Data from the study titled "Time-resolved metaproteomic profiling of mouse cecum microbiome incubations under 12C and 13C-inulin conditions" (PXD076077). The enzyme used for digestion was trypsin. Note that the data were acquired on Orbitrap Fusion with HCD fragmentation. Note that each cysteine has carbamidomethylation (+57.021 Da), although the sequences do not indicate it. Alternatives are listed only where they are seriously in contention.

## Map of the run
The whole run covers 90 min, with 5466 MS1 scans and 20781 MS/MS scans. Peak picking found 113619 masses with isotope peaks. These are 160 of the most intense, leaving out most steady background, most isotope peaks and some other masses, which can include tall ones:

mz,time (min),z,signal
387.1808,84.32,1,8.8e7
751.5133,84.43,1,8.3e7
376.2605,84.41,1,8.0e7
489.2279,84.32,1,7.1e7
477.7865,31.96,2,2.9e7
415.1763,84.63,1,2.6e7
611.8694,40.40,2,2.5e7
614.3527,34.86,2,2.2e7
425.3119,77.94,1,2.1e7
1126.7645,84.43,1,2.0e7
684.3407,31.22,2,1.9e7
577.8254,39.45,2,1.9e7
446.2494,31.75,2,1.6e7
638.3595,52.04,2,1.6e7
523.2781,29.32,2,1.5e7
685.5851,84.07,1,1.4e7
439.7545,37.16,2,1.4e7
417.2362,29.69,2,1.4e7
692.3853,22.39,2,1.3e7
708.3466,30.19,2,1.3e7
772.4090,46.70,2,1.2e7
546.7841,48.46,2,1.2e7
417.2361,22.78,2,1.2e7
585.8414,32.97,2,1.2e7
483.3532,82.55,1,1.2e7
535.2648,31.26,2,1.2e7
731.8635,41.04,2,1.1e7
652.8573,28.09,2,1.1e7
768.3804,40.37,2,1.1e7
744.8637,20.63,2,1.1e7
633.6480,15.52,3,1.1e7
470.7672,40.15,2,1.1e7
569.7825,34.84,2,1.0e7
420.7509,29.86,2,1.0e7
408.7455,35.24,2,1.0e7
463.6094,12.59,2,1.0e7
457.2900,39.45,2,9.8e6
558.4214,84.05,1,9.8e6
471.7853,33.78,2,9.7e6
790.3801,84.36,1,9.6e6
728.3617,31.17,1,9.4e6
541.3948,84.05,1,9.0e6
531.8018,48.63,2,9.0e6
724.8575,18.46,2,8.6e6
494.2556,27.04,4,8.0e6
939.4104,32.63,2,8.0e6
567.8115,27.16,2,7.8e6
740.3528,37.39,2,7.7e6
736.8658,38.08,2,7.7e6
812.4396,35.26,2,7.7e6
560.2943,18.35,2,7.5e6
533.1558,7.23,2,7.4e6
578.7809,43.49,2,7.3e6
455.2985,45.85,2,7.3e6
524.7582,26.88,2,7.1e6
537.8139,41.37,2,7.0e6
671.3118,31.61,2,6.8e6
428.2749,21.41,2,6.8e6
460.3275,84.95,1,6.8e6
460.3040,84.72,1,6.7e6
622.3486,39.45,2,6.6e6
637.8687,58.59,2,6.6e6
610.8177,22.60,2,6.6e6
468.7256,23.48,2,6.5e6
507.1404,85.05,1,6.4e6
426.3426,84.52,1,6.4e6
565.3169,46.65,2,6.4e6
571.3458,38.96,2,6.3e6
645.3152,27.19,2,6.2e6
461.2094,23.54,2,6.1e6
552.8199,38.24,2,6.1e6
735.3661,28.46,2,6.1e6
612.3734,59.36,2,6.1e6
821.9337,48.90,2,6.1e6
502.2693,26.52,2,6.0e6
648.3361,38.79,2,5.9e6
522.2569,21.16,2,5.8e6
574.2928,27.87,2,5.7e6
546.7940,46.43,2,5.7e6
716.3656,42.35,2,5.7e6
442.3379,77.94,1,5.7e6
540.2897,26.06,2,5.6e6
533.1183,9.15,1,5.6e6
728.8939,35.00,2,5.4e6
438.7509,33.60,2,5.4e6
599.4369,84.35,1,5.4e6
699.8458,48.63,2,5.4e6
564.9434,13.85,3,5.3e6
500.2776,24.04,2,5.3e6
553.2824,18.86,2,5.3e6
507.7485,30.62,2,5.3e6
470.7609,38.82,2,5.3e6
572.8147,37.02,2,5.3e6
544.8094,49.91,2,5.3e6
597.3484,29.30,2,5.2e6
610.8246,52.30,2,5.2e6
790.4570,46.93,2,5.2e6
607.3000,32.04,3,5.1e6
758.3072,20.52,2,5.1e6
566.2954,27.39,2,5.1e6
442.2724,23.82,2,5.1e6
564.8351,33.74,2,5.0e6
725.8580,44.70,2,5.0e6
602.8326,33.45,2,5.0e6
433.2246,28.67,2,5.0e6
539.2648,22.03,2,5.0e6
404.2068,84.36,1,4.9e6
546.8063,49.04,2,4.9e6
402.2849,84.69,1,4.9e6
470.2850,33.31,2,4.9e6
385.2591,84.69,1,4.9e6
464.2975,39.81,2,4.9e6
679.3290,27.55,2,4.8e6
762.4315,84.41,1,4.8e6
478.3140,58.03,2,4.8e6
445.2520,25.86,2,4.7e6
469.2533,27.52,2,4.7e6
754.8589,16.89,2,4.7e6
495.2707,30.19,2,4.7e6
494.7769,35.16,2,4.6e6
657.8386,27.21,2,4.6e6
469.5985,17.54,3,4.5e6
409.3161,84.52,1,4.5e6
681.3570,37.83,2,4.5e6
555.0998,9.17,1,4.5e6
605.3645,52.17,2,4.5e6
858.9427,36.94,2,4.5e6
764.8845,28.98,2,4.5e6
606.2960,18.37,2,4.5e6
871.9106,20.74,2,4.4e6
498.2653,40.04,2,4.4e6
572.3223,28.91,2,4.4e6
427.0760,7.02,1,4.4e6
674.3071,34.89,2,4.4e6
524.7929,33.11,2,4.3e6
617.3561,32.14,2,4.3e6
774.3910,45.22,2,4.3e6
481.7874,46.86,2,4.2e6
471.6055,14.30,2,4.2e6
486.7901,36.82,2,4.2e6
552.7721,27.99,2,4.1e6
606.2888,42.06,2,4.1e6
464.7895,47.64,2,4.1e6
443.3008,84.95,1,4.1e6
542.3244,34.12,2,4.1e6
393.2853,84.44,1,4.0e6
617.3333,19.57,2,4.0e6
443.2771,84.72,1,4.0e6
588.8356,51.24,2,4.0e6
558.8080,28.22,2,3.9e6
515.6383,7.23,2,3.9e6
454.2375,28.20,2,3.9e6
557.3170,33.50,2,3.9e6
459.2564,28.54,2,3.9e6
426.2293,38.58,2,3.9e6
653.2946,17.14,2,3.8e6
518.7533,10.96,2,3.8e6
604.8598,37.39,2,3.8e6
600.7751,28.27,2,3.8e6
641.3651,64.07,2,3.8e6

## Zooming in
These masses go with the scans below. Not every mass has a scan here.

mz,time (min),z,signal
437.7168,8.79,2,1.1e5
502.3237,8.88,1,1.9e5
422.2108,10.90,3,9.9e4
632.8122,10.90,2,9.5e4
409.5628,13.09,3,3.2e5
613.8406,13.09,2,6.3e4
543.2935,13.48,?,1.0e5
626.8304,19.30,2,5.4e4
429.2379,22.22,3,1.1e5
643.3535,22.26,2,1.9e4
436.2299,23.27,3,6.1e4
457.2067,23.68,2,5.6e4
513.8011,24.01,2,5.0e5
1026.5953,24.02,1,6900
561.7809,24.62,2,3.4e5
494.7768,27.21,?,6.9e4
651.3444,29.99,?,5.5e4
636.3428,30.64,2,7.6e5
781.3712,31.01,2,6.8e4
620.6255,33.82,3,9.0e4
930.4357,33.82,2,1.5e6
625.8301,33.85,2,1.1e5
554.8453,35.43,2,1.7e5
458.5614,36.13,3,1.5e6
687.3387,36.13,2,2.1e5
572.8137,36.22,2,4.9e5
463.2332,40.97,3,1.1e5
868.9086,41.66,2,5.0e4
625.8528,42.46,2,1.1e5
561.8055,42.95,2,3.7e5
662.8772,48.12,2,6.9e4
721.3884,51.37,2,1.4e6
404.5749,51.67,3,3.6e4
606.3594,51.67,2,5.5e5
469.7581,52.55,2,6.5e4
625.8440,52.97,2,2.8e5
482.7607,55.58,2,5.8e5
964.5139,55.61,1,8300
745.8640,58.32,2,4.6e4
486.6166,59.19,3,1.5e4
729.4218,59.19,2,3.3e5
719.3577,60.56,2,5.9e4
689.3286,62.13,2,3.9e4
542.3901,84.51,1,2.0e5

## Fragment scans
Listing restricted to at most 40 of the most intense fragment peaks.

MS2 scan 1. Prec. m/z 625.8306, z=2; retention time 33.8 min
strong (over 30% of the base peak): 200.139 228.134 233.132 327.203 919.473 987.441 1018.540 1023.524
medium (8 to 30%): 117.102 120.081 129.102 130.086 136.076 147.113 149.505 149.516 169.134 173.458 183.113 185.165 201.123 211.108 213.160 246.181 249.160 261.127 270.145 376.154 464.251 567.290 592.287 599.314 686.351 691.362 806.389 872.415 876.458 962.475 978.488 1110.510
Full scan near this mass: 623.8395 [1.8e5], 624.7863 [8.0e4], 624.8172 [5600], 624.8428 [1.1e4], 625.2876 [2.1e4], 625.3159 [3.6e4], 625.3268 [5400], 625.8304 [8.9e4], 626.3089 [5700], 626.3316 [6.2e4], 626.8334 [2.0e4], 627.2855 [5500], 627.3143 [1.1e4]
Identified fragments: 147.113 = y1 | 464.251 = y4 | 876.458 = y8 | 1023.524 = y9 | 228.134 = b2 | 129.102 = y1-H2O | 130.086 = y1-NH3 | 211.108 = b2-NH3 | 200.139 = a2 | 120.081 = imm. F | 136.076 = imm. Y
Best hit: VQFNNAIGPYK, probability 90%
Likely co-fragmented peptide: M(ox)LDDAYNYVK, 2+, precursor 624.28. Ions: 246.181 = y2 | 261.127 = b2 | 376.154 = b3 | 686.351 = y5 | 872.415 = y7 | 987.441 = y8

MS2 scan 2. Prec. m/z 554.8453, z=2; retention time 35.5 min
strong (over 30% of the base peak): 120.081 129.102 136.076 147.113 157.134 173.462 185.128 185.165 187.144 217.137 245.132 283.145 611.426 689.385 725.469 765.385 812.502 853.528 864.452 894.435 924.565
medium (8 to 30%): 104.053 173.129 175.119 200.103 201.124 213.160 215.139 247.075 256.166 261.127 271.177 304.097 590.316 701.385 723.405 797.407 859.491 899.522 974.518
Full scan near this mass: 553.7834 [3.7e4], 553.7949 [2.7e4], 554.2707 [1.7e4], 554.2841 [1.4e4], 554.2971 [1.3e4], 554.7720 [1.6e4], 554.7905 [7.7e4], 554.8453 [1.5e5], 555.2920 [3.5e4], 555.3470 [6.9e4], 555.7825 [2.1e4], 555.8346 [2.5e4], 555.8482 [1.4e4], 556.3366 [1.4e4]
Identified fragments: 175.119 = y1 | 611.426 = y5 | 725.469 = y6 | 853.528 = y8 | 924.565 = y9 | 185.128 = b2 | 256.166 = b3 | 271.177 = y2-NH3 | 157.134 = a2 | 200.103 = AAG internal
Best hit: LAAGANPIILR, probability 75% or IAAGANPIILR, probability 25%
Mass alone cannot separate the I and L versions.

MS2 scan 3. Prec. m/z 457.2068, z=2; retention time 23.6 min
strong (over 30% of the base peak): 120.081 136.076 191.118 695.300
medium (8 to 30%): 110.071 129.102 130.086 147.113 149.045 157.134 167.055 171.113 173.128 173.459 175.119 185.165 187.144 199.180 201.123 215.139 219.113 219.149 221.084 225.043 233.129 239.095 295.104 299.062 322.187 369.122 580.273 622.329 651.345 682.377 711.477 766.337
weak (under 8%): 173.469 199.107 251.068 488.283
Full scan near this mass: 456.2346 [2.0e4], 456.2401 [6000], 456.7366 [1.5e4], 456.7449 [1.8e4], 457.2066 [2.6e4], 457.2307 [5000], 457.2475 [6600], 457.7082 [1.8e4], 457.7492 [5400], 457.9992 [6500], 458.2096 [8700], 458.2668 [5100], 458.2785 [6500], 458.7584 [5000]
Identified fragments: 175.119 = y1 | 580.273 = y4 | 695.300 = y5 | 766.337 = y6 | 219.113 = b2 | 191.118 = a2 | 120.081 = imm. F
Best hit: FADEFER, probability 98%

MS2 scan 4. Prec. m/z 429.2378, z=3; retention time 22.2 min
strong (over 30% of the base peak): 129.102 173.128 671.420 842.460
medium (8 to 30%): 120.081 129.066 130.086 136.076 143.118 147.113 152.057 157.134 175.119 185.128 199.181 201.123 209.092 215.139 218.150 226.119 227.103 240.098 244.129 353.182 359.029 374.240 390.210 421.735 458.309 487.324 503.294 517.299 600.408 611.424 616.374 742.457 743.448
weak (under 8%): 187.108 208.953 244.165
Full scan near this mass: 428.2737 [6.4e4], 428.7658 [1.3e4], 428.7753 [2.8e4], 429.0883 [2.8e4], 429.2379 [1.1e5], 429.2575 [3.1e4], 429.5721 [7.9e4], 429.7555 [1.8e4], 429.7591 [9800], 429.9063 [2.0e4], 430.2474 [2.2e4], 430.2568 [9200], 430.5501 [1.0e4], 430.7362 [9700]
Identified fragments: 147.113 = y1 | 218.150 = y2 | 517.299 = y5 | 842.460 = y8 | 421.735 = y8 2+ | 201.123 = b2 | 129.102 = y1-H2O | 130.086 = y1-NH3 | 173.128 = a2
Best hit: SIDKPEVDALAK, probability 99%

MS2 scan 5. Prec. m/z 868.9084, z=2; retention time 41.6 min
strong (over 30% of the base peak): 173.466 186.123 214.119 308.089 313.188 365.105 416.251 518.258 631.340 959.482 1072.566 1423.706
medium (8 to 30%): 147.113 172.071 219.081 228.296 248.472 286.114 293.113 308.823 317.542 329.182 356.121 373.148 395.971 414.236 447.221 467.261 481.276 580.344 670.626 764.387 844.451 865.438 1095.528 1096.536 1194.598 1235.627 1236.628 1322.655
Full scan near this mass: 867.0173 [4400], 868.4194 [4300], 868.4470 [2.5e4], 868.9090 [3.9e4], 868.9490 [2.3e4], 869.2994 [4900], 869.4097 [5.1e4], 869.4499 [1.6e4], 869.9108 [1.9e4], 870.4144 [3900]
Identified fragments: 147.113 = y1 | 447.221 = y4 | 518.258 = y5 | 631.340 = y6 | 844.451 = y8 | 959.482 = y9 | 1072.566 = y10 | 1235.627 = y11 | 172.071 = b2 | 286.114 = b3 | 373.148 = b4 | 356.121 = b4-NH3 | 1236.628 = y11 isotope
Best hit: NGNSEYLDNVIAGNEK, probability 99%

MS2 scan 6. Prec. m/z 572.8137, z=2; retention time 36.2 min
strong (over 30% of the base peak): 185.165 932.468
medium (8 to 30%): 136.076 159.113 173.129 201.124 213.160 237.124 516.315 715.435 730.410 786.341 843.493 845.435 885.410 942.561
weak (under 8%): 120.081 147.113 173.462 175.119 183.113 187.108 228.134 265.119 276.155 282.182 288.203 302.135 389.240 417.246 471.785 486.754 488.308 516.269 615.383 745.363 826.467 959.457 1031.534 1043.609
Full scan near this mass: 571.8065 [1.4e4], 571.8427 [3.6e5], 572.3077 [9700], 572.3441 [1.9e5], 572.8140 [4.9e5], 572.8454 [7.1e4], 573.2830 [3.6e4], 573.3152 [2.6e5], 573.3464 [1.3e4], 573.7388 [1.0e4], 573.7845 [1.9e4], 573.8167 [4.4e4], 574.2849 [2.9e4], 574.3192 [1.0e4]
Identified fragments: 175.119 = y1 | 288.203 = y2 | 417.246 = y3 | 516.315 = y4 | 615.383 = y5 | 730.410 = y6 | 845.435 = y7 | 932.468 = y8 | 1031.534 = y9 | 516.269 = y9 2+ | 213.160 = b2 | 282.182 = b3-H2O | 185.165 = a2 | 159.113 = VS-CO internal | 187.108 = VS internal | 302.135 = VSD internal
Best hit: LVSDDVVEIR, probability 99%
Likely co-fragmented peptide: VTVQNLVIEK, 2+, precursor 571.84. Ions: 147.113 = y1 | 201.124 = b2 | 276.155 = y2 | 389.240 = y3 | 488.308 = y4 | 715.435 = y6 | 843.493 = y7 | 942.561 = y8 | 1043.609 = y9

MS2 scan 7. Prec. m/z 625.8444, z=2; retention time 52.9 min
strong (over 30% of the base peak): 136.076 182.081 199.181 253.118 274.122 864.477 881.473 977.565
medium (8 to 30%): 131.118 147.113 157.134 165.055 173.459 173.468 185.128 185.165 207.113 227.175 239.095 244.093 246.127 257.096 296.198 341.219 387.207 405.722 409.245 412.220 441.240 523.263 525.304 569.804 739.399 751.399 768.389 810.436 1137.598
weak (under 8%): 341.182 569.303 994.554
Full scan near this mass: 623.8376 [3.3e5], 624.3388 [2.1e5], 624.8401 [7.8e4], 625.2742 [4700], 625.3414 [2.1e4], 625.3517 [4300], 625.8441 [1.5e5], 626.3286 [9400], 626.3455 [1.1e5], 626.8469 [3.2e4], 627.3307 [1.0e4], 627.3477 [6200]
Identified fragments: 147.113 = y1 | 409.245 = y3 | 751.399 = y6 | 864.477 = y7 | 977.565 = y8 | 1137.598 = y9 | 569.303 = y9 2+ | 274.122 = b2 | 387.207 = b3 | 246.127 = a2 | 136.076 = imm. Y | 569.804 = y9 2+ isotope
Best hit: ICLLDQVYVK, probability 65% or ICLIDQVYVK, probability 30%
Mass alone cannot separate the I and L versions.

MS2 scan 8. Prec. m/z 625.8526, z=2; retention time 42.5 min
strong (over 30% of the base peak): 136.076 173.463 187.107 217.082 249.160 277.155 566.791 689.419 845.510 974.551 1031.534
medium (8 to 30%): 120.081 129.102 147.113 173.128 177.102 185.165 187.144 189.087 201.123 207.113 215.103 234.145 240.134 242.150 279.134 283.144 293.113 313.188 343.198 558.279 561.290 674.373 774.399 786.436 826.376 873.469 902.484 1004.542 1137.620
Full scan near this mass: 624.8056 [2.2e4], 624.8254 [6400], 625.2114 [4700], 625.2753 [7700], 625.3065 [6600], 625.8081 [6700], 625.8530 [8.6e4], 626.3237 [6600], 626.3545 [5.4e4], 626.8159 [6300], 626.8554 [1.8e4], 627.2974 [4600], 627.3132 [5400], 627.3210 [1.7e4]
Identified fragments: 147.113 = y1 | 234.145 = y2 | 689.419 = y7 | 845.510 = y9 | 974.551 = y10 | 1137.620 = y11 | 277.155 = b2 | 129.102 = y1-H2O | 249.160 = a2 | 173.128 = IS-CO internal | 201.123 = IS internal | 293.113 = YE internal | 343.198 = GATL internal | 136.076 = imm. Y
Best hit: LYEGVGATLISK, probability 99%

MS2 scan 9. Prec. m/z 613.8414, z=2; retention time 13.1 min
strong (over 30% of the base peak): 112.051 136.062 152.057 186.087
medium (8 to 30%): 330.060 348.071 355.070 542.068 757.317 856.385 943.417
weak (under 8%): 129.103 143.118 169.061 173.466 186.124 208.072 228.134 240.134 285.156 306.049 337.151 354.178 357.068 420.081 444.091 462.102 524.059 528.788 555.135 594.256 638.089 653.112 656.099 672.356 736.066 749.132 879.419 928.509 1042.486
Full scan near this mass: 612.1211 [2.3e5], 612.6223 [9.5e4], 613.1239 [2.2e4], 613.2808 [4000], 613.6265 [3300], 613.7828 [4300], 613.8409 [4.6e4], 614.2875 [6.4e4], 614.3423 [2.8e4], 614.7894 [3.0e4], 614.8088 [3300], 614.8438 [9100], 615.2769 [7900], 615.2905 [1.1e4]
Identified fragments: 672.356 = y6 | 928.509 = y9 | 528.788 = y11 2+ | 228.134 = b3 | 129.103 = y1-H2O | 143.118 = a2
Best hit: GLGAGAKPEIGEK, probability 90%

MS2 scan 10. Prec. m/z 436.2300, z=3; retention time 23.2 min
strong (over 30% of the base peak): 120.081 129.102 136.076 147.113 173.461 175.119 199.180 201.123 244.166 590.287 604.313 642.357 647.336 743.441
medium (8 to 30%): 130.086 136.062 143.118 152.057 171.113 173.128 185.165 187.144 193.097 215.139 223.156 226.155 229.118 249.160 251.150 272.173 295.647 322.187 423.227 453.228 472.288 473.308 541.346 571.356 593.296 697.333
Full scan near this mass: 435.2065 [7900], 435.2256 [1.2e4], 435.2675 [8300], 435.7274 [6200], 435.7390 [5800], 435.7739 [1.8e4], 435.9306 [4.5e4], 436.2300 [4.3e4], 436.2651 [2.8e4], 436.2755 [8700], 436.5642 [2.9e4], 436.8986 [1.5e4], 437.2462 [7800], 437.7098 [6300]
Identified fragments: 147.113 = y1 | 244.166 = y2 | 604.313 = y6 | 251.150 = b2 | 322.187 = b3 | 453.228 = b4 | 590.287 = b5 | 295.647 = b5 2+ | 423.227 = b8 2+ | 129.102 = y1-H2O | 130.086 = y1-NH3 | 226.155 = y2-H2O | 223.156 = a2
Best hit: HLAMHIAAMSPK, probability 99%

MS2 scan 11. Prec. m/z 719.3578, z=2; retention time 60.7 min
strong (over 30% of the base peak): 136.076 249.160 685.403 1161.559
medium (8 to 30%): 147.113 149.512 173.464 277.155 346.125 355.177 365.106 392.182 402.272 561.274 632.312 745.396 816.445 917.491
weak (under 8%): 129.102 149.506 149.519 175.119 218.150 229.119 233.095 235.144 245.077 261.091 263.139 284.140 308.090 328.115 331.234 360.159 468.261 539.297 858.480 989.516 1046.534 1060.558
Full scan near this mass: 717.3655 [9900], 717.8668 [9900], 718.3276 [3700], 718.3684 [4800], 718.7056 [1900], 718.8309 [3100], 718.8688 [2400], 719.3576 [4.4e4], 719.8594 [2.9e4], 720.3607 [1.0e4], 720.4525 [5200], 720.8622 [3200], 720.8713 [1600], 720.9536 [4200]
Identified fragments: 147.113 = y1 | 218.150 = y2 | 331.234 = y3 | 402.272 = y4 | 685.403 = y6 | 816.445 = y7 | 917.491 = y8 | 1046.534 = y9 | 1161.559 = y10 | 277.155 = b2 | 392.182 = b3 | 129.102 = y1-H2O | 249.160 = a2 | 229.119 = ID internal | 233.095 = TM internal | 245.077 = DE internal | 284.140 = PW internal | 328.115 = DET-H2O internal | 346.125 = DET internal | 355.177 = PWA internal | 468.261 = PWAL internal | 539.297 = PWALA internal | 136.076 = imm. Y
Best hit: YIDETMPWALAK, probability 99%

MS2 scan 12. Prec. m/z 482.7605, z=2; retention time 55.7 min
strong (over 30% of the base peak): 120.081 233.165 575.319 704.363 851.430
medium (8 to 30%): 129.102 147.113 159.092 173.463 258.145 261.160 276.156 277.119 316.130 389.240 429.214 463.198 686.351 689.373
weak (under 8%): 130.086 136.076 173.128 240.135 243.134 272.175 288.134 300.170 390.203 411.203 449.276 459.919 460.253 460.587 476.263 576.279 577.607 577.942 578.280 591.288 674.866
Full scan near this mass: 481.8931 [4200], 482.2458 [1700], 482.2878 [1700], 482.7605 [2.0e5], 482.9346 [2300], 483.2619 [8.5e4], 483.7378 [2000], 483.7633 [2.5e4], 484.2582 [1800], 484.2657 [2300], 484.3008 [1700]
Identified fragments: 147.113 = y1 | 276.156 = y2 | 389.240 = y3 | 575.319 = y4 | 704.363 = y5 | 851.430 = y6 | 261.160 = b2 | 390.203 = b3 | 576.279 = b4 | 689.373 = b5 | 129.102 = y1-H2O | 130.086 = y1-NH3 | 258.145 = y2-H2O | 686.351 = y5-H2O | 233.165 = a2 | 243.134 = LE internal | 272.175 = WL-CO internal | 277.119 = FE internal | 288.134 = EW-CO internal | 300.170 = WL internal | 316.130 = EW internal | 411.203 = EWL-H2O internal | 429.214 = EWL internal | 463.198 = FEW internal | 120.081 = imm. F | 159.092 = imm. W
Best hit: IFEWLEK, probability 99%

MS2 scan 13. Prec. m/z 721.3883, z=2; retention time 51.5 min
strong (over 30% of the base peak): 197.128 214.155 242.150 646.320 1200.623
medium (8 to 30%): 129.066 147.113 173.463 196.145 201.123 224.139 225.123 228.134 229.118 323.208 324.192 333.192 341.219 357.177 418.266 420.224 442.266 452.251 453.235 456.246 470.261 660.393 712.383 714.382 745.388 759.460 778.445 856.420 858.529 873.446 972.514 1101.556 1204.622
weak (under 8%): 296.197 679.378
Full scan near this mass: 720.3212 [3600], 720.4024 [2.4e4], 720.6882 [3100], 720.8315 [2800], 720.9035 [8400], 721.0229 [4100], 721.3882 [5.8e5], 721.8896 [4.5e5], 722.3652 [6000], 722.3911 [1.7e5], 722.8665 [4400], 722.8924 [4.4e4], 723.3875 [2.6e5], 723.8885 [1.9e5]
Identified fragments: no ion series assigned
Best hit: no reliable match

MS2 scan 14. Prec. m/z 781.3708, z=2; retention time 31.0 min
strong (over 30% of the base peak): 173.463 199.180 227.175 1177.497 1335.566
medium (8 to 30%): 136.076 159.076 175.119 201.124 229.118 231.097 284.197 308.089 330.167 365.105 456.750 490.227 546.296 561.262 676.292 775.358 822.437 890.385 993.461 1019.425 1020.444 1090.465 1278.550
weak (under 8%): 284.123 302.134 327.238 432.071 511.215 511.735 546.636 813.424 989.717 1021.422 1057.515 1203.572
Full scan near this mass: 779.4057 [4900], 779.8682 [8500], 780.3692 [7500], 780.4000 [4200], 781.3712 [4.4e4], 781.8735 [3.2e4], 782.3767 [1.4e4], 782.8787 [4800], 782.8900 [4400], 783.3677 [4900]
Identified fragments: 175.119 = y1 | 490.227 = y4 | 561.262 = y5 | 676.292 = y6 | 775.358 = y7 | 890.385 = y8 | 1019.425 = y9 | 1090.465 = y10 | 1177.497 = y11 | 1278.550 = y12 | 1335.566 = y13 | 227.175 = b2 | 284.197 = b3 | 199.180 = a2 | 159.076 = GT internal
Best hit: ILGTSAEDVDAAEDR, probability 99%

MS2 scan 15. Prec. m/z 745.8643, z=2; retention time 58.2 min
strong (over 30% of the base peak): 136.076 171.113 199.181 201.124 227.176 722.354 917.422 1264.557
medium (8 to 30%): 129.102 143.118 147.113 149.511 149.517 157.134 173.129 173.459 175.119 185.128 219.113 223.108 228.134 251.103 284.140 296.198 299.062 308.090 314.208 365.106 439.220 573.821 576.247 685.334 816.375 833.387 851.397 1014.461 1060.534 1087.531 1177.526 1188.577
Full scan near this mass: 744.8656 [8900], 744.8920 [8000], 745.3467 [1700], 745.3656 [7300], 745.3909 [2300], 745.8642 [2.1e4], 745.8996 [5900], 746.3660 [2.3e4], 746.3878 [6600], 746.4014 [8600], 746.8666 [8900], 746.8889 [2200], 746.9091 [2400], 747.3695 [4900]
Identified fragments: 147.113 = y1 | 439.220 = y3 | 722.354 = y5 | 851.397 = y6 | 1014.461 = y7 | 1177.526 = y8 | 1264.557 = y9 | 227.176 = b2 | 314.208 = b3 | 129.102 = y1-H2O | 833.387 = y6-H2O | 296.198 = b3-H2O | 199.181 = a2 | 173.129 = LS-CO internal | 201.124 = LS internal | 223.108 = SY-CO internal | 251.103 = SY internal | 284.140 = PW internal | 576.247 = YEPW internal | 136.076 = imm. Y
Best hit: LLSYYEPWYEK, probability 99%

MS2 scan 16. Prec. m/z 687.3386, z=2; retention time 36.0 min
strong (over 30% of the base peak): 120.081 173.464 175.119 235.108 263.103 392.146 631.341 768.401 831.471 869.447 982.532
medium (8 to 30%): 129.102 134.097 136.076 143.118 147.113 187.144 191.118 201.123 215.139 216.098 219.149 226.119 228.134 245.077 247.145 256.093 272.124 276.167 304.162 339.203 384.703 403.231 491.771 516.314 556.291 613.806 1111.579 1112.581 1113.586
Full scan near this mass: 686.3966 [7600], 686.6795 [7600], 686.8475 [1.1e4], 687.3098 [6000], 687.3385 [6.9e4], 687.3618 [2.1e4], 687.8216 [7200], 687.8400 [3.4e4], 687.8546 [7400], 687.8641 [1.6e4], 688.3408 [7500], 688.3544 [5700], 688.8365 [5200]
Identified fragments: 175.119 = y1 | 304.162 = y2 | 403.231 = y3 | 516.314 = y4 | 631.341 = y5 | 768.401 = y6 | 384.703 = y6 2+ | 869.447 = y7 | 982.532 = y8 | 491.771 = y8 2+ | 1111.579 = y9 | 556.291 = y9 2+ | 613.806 = y10 2+ | 263.103 = b2 | 392.146 = b3 | 235.108 = a2 | 187.144 = LT-CO internal | 215.139 = LT internal | 245.077 = DE internal | 120.081 = imm. F | 1112.581 = y9 isotope
Best hit: FDELTHDLVER, probability 99%

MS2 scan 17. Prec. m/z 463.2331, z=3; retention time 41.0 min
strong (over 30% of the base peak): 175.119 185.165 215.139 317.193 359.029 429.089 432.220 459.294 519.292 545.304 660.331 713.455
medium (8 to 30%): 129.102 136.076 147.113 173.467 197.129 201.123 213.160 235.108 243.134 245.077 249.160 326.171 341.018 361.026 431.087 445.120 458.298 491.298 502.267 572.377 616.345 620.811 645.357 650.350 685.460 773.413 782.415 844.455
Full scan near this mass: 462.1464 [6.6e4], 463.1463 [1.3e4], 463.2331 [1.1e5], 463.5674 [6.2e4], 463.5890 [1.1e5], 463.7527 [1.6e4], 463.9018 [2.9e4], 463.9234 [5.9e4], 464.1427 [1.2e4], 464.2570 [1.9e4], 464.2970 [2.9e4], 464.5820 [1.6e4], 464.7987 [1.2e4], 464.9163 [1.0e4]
Identified fragments: 175.119 = y1 | 645.357 = y5 | 782.415 = y6 | 620.811 = y10 2+ | 235.108 = a2
Best hit: FDELTHD(me)LVER, probability 25% or FDELTHDLVE(me)R, probability 15%
Localization is not certain.

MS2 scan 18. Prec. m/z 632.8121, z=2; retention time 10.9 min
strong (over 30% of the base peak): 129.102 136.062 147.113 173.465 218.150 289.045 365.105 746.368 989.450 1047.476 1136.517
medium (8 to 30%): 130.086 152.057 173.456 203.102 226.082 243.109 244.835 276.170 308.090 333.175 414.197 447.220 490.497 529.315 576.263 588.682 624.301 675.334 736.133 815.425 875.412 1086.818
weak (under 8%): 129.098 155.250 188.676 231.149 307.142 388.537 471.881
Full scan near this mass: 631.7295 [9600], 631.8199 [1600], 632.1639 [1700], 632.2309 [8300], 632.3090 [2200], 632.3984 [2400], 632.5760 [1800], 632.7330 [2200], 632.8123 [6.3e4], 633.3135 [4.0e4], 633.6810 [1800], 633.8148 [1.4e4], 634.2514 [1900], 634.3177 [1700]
Identified fragments: 147.113 = y1 | 218.150 = y2 | 333.175 = y3 | 447.220 = y4 | 576.263 = y5 | 675.334 = y6 | 746.368 = y7 | 875.412 = y8 | 989.450 = y9 | 1136.517 = y10 | 276.170 = b2 | 1047.476 = b9 | 129.102 = y1-H2O | 130.086 = y1-NH3 | 624.301 = prec-NH3 2+ | 414.197 = NEAV internal
Best hit: KFNEAVENDAK, probability 99%

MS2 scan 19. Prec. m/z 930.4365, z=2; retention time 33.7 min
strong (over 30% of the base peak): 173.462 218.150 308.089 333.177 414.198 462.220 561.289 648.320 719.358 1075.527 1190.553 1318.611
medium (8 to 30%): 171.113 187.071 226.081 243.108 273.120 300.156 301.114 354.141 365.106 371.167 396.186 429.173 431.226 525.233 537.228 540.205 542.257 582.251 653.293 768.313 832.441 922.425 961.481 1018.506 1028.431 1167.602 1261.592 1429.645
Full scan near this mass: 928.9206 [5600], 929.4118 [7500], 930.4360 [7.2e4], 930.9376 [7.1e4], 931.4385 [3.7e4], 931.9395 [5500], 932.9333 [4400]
Identified fragments: 218.150 = y2 | 333.177 = y3 | 462.220 = y4 | 561.289 = y5 | 648.320 = y6 | 719.358 = y7 | 832.441 = y8 | 961.481 = y9 | 1018.506 = y10 | 1075.527 = y11 | 1190.553 = y12 | 1261.592 = y13 | 1318.611 = y14 | 171.113 = b2 | 300.156 = b3 | 414.198 = b4 | 542.257 = b5 | 1028.431 = b11 | 1429.645 = y15-NH3 | 396.186 = b4-H2O | 525.233 = b5-NH3 | 582.251 = b6-NH3 | 653.293 = b7-NH3 | 768.313 = b8-NH3 | 187.071 = GE internal | 243.108 = NQ internal | 301.114 = GEN internal | 371.167 = NQGA internal | 429.173 = GENQ internal
Best hit: IGENQGADGGELASVEDAK, probability 99%

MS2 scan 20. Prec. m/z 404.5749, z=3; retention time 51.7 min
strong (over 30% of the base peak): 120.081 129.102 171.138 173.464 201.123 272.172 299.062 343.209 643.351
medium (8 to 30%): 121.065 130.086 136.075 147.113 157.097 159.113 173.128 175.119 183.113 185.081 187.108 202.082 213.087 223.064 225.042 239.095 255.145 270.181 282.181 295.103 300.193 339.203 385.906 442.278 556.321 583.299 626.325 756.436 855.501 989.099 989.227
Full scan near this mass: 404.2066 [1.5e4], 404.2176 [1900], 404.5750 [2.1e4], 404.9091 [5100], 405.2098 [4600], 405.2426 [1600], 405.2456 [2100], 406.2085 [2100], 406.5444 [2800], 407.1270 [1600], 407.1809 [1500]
Identified fragments: 175.119 = y1 | 272.172 = y2 | 343.209 = y3 | 442.278 = y4 | 556.321 = y5 | 643.351 = y6 | 756.436 = y7 | 855.501 = y8 | 157.097 = b2 | 270.181 = b3 | 255.145 = y2-NH3 | 626.325 = y6-NH3 | 339.203 = b4-H2O | 129.102 = a2 | 159.113 = SV-CO internal | 173.128 = IS-CO internal | 183.113 = IS-H2O internal | 187.108 = SV internal | 201.123 = IS internal | 202.082 = SN internal | 282.181 = VIS-H2O internal | 300.193 = VIS internal
Best hit: GVISVLSNVAPR, probability 99%

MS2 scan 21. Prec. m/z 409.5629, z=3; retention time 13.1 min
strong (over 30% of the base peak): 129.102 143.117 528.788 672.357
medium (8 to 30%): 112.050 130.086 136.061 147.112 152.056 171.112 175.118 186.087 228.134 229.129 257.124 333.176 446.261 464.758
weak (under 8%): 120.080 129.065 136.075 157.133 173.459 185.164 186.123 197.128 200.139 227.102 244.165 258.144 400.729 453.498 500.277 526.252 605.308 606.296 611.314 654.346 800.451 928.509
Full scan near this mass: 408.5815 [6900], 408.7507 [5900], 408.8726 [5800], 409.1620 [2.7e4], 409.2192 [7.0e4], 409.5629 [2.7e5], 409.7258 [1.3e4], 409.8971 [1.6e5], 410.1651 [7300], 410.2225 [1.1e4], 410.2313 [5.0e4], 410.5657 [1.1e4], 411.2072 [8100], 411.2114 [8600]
Same neutral mass as scan 9, at another charge and at about the same time. Shared peaks include that scan's b3, y6, y9 and y11 2+.
Identified fragments: 147.112 = y1 | 333.176 = y3 | 446.261 = y4 | 672.357 = y6 | 800.451 = y7 | 400.729 = y7 2+ | 928.509 = y9 | 464.758 = y9 2+ | 500.277 = y10 2+ | 528.788 = y11 2+ | 171.112 = b2 | 228.134 = b3 | 129.102 = y1-H2O | 130.086 = y1-NH3 | 258.144 = y2-H2O | 654.346 = y6-H2O | 143.117 = a2 | 200.139 = a3 | 129.065 = GA internal | 186.087 = GAG internal | 227.102 = PE internal | 257.124 = GAGA internal | 526.252 = PEIGE internal
Best hit: GLGAGAKPEIGEK, probability 99%

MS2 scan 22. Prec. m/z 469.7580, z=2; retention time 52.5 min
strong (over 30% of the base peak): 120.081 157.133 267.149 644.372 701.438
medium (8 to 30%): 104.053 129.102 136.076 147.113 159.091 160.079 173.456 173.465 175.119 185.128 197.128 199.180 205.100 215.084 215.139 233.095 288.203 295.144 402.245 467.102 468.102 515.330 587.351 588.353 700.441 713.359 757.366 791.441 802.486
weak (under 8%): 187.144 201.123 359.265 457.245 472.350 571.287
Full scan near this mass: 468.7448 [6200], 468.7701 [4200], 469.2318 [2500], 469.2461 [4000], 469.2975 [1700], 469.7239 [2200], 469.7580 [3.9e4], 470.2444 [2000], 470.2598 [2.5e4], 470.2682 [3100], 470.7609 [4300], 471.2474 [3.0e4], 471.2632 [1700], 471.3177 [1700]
Identified fragments: 175.119 = y1 | 288.203 = y2 | 402.245 = y3 | 515.330 = y4 | 644.372 = y5 | 791.441 = y6 | 295.144 = b2 | 267.149 = a2 | 120.081 = imm. F
Best hit: FFEINLR, probability 99%

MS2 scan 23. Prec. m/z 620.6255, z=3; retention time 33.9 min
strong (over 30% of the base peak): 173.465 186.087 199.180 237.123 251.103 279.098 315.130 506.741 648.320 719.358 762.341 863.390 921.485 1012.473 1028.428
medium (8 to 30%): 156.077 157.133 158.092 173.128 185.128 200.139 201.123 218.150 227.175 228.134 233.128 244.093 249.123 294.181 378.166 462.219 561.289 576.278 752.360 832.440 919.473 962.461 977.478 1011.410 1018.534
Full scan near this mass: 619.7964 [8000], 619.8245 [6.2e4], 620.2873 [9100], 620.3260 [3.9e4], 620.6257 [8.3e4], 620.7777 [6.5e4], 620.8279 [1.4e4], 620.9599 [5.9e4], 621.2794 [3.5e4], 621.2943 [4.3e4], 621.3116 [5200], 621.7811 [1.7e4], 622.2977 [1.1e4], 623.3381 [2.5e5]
The same neutral mass as scan 19, in a different charge state and at about the same time. The peaks in common include scan 19's b11, y2, y4, y5, y6, y7 and y8.
Identified fragments: 218.150 = y2 | 462.219 = y4 | 561.289 = y5 | 648.320 = y6 | 719.358 = y7 | 832.440 = y8 | 1028.428 = b11 | 200.139 = y2-H2O | 201.123 = y2-NH3 | 1011.410 = b11-NH3 | 244.093 = GAD internal
Best hit: IGENQGADGGELASVEDAK, probability 90%

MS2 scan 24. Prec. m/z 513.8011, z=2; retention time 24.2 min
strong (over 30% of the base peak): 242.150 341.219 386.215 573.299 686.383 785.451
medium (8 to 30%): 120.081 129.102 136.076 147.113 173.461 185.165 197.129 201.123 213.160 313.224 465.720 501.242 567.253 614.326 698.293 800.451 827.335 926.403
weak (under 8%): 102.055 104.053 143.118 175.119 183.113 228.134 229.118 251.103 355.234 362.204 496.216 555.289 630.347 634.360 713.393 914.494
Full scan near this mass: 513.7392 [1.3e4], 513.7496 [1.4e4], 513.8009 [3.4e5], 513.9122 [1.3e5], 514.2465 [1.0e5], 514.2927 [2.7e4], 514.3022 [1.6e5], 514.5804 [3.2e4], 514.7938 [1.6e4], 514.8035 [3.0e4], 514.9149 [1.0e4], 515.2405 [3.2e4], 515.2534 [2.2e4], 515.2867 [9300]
Identified fragments: 147.113 = y1 | 362.204 = y4 | 573.299 = y6 | 686.383 = y7 | 785.451 = y8 | 242.150 = b3 | 341.219 = b4 | 129.102 = y1-H2O | 555.289 = y6-H2O | 313.224 = a4 | 185.165 = LV-CO internal | 213.160 = LV internal
Best hit: GALVLPNGTGK, probability 99%

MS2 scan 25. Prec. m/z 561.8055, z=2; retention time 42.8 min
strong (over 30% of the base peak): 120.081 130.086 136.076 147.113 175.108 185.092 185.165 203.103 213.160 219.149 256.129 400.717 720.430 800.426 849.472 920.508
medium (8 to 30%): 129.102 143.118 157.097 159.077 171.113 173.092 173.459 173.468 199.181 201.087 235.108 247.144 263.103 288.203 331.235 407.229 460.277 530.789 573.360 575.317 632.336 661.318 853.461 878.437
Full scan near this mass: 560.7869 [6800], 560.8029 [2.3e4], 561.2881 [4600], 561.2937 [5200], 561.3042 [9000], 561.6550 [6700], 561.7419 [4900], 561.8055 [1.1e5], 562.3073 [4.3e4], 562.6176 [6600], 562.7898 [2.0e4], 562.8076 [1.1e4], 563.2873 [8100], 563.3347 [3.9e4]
Identified fragments: 147.113 = y1 | 331.235 = y3 | 460.277 = y4 | 573.360 = y5 | 720.430 = y6 | 849.472 = y7 | 920.508 = y8 | 203.103 = b2 | 129.102 = y1-H2O | 130.086 = y1-NH3 | 185.092 = b2-H2O | 256.129 = b3-H2O | 175.108 = a2 | 173.092 = TA internal | 201.087 = AE internal | 120.081 = imm. F
Best hit: TTAEFIEAIK, probability 99%

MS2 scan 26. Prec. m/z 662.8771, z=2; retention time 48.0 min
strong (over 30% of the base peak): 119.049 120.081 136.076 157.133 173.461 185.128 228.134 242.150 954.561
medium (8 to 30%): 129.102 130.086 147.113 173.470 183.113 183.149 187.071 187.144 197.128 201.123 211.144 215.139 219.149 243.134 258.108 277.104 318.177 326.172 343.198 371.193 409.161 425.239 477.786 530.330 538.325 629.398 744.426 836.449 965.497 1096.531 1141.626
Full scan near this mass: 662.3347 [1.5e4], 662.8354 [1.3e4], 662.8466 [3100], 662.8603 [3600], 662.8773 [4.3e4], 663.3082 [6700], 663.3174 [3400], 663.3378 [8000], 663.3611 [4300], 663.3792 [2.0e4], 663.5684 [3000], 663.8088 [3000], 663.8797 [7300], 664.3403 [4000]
Identified fragments: 147.113 = y1 | 318.177 = y3 | 530.330 = y5 | 629.398 = y6 | 744.426 = y7 | 954.561 = y9 | 477.786 = y9 2+ | 185.128 = b2 | 242.150 = b3 | 371.193 = b4 | 129.102 = y1-H2O | 130.086 = y1-NH3 | 157.133 = a2 | 343.198 = a4 | 258.108 = AGE internal | 326.172 = PID internal | 425.239 = PIDV internal | 538.325 = PIDVL internal
Best hit: IAGEPIDVLVNGK, probability 95%

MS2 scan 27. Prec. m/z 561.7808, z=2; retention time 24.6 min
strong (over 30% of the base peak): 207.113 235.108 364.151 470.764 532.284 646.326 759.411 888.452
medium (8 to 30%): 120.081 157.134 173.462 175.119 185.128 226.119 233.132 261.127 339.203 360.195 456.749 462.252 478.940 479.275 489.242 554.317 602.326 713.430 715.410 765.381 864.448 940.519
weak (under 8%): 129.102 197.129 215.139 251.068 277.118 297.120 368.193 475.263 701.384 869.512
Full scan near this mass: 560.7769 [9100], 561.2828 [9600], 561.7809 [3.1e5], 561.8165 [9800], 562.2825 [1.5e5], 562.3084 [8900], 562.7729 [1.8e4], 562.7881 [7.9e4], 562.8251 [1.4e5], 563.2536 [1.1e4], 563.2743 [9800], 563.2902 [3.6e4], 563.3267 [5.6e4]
Identified fragments: 175.119 = y1 | 475.263 = y4 | 532.284 = y5 | 646.326 = y6 | 759.411 = y7 | 888.452 = y8 | 235.108 = b2 | 364.151 = b3 | 207.113 = a2 | 277.118 = FE internal | 120.081 = imm. F
Best hit: SFELNGSNVR, probability 99%

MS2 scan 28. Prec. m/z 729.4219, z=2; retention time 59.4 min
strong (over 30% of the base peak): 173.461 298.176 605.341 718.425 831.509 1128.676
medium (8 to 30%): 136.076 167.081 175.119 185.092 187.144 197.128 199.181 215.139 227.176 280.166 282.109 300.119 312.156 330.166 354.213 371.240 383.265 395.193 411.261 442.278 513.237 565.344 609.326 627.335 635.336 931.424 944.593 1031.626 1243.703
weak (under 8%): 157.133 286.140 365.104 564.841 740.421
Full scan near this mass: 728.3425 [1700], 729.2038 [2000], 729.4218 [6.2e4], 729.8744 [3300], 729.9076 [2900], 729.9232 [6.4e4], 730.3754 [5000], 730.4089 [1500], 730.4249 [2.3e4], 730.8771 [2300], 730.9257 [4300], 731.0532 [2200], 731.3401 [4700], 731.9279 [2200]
Identified fragments: 175.119 = y1 | 371.240 = y3 | 442.278 = y4 | 605.341 = y5 | 718.425 = y6 | 831.509 = y7 | 944.593 = y8 | 1031.626 = y9 | 1128.676 = y10 | 564.841 = y10 2+ | 1243.703 = y11 | 215.139 = b2 | 330.166 = b3 | 627.335 = b6 | 740.421 = b7 | 354.213 = y3-NH3 | 197.128 = b2-H2O | 312.156 = b3-H2O | 609.326 = b6-H2O | 187.144 = a2 | 167.081 = PS-H2O internal | 185.092 = PS internal | 199.181 = LI-CO internal | 227.176 = LI internal | 280.166 = PSL-H2O internal | 282.109 = DPS-H2O internal | 298.176 = PSL internal | 300.119 = DPS internal | 411.261 = PSLI internal | 136.076 = imm. Y | 565.344 = y10 2+ isotope
Best hit: LTDPSLIIYAPVR, probability 99%

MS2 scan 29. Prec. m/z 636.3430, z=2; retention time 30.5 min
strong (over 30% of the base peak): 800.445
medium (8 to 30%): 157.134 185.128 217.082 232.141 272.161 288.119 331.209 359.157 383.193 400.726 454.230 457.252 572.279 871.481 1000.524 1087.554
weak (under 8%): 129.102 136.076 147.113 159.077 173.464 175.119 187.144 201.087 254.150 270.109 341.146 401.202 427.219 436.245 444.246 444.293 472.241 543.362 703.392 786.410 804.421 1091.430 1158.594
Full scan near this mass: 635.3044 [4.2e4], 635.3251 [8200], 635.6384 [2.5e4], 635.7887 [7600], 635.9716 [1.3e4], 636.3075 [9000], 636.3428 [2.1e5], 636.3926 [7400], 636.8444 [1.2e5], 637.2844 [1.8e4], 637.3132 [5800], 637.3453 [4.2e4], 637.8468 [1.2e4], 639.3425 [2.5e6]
Identified fragments: 175.119 = y1 | 232.141 = y2 | 331.209 = y3 | 444.293 = y4 | 871.481 = y8 | 436.245 = y8 2+ | 1000.524 = y9 | 1087.554 = y10 | 1158.594 = y11 | 185.128 = b2 | 272.161 = b3 | 401.202 = b4 | 254.150 = b3-H2O | 383.193 = b4-H2O | 157.134 = a2 | 270.109 = ASE-H2O internal | 288.119 = ASE internal
Best hit: IASEGPCILVGR, probability 99%

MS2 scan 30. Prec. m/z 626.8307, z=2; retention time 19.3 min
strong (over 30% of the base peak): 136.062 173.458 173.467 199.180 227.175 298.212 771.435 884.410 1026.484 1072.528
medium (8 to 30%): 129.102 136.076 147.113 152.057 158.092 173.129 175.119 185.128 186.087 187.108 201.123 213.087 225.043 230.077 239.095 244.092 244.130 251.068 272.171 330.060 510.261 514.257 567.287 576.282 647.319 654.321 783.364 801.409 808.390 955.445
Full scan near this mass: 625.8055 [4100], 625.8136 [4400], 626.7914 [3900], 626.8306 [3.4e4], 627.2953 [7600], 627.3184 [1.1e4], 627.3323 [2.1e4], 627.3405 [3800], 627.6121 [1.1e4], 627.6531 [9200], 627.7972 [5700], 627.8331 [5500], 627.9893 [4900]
Identified fragments: 175.119 = y1 | 510.261 = y4 | 567.287 = y5 | 654.321 = y6 | 783.364 = y7 | 884.410 = y8 | 955.445 = y9 | 1026.484 = y10 | 227.175 = b2 | 298.212 = b3 | 158.092 = y1-NH3 | 199.180 = a2 | 185.128 = IA internal | 244.130 = AAT internal | 136.076 = imm. Y
Best hit: IIAATESGYTAR, probability 99%

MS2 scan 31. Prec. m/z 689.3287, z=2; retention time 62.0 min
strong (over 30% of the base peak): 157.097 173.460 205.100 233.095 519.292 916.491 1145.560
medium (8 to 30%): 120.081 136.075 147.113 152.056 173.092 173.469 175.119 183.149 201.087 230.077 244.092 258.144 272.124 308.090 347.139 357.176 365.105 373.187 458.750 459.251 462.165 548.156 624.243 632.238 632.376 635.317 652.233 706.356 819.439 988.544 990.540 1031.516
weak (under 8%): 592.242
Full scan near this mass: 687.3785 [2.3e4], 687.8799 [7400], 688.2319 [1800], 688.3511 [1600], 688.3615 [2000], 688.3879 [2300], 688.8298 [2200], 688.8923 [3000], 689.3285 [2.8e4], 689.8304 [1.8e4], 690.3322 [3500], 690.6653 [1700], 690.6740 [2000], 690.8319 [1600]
Identified fragments: 175.119 = y1 | 635.317 = y5 | 706.356 = y6 | 819.439 = y7 | 916.491 = y8 | 458.750 = y8 2+ | 1031.516 = y9 | 1145.560 = y10 | 233.095 = b2 | 347.139 = b3 | 462.165 = b4 | 205.100 = a2 | 230.077 = ND internal | 459.251 = y8 2+ isotope
Best hit: TMNDPIADMLTR, probability 99%

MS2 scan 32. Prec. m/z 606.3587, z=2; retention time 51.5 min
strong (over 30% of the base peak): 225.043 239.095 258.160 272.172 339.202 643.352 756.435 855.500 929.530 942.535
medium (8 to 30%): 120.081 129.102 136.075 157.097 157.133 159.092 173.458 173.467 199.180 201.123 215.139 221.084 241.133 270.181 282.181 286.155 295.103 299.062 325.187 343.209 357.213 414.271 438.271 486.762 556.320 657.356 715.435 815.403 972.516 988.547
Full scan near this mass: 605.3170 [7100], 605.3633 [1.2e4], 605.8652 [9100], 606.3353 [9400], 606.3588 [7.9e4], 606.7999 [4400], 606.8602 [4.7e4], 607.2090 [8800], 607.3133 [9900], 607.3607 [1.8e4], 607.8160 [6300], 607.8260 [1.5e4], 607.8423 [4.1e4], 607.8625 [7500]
Same neutral mass as scan 20, in a different charge state and at about the same time. The peaks in common include scan 20's b2, b3, y2, y3, y5, y6, y7 and y8.
Identified fragments: 272.172 = y2 | 343.209 = y3 | 556.320 = y5 | 643.352 = y6 | 756.435 = y7 | 855.500 = y8 | 942.535 = y9 | 157.097 = b2 | 270.181 = b3 | 357.213 = b4 | 339.202 = b4-H2O | 438.271 = b5-H2O | 129.102 = a2 | 201.123 = IS internal
Best hit: GVISVLSNVAPR, probability 99%

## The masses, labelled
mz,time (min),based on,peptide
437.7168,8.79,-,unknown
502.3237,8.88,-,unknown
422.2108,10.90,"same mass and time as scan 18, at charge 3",KFNEAVENDAK
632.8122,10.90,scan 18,KFNEAVENDAK
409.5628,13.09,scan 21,GLGAGAKPEIGEK
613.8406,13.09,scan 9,GLGAGAKPEIGEK
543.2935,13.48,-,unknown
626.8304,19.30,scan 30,IIAATESGYTAR
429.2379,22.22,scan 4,SIDKPEVDALAK
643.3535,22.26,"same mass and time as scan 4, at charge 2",SIDKPEVDALAK
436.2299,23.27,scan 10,HLAMHIAAMSPK
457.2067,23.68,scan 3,FADEFER
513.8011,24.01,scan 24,GALVLPNGTGK
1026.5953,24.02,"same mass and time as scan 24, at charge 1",GALVLPNGTGK
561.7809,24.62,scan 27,SFELNGSNVR
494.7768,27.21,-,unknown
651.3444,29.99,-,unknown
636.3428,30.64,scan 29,IASEGPCILVGR
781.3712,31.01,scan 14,ILGTSAEDVDAAEDR
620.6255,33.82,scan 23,IGENQGADGGELASVEDAK
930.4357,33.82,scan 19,IGENQGADGGELASVEDAK
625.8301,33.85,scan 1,VQFNNAIGPYK
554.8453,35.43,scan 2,LAAGANPIILR (I or L uncertain)
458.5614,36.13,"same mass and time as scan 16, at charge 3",FDELTHDLVER
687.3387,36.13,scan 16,FDELTHDLVER
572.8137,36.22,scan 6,LVSDDVVEIR
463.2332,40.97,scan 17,FDELTHD(me)LVER (only a guess)
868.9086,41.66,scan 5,NGNSEYLDNVIAGNEK
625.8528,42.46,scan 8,LYEGVGATLISK
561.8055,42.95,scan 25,TTAEFIEAIK
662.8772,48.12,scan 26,IAGEPIDVLVNGK
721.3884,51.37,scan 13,unknown
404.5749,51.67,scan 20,GVISVLSNVAPR
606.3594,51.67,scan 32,GVISVLSNVAPR
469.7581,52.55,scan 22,FFEINLR
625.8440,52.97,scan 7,ICLLDQVYVK (I or L uncertain)
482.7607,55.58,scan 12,IFEWLEK
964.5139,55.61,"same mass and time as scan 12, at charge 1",IFEWLEK
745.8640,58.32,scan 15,LLSYYEPWYEK
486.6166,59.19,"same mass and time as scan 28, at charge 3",LTDPSLIIYAPVR
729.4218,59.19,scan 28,LTDPSLIIYAPVR
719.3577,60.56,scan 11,YIDETMPWALAK
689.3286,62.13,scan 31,TMNDPIADMLTR
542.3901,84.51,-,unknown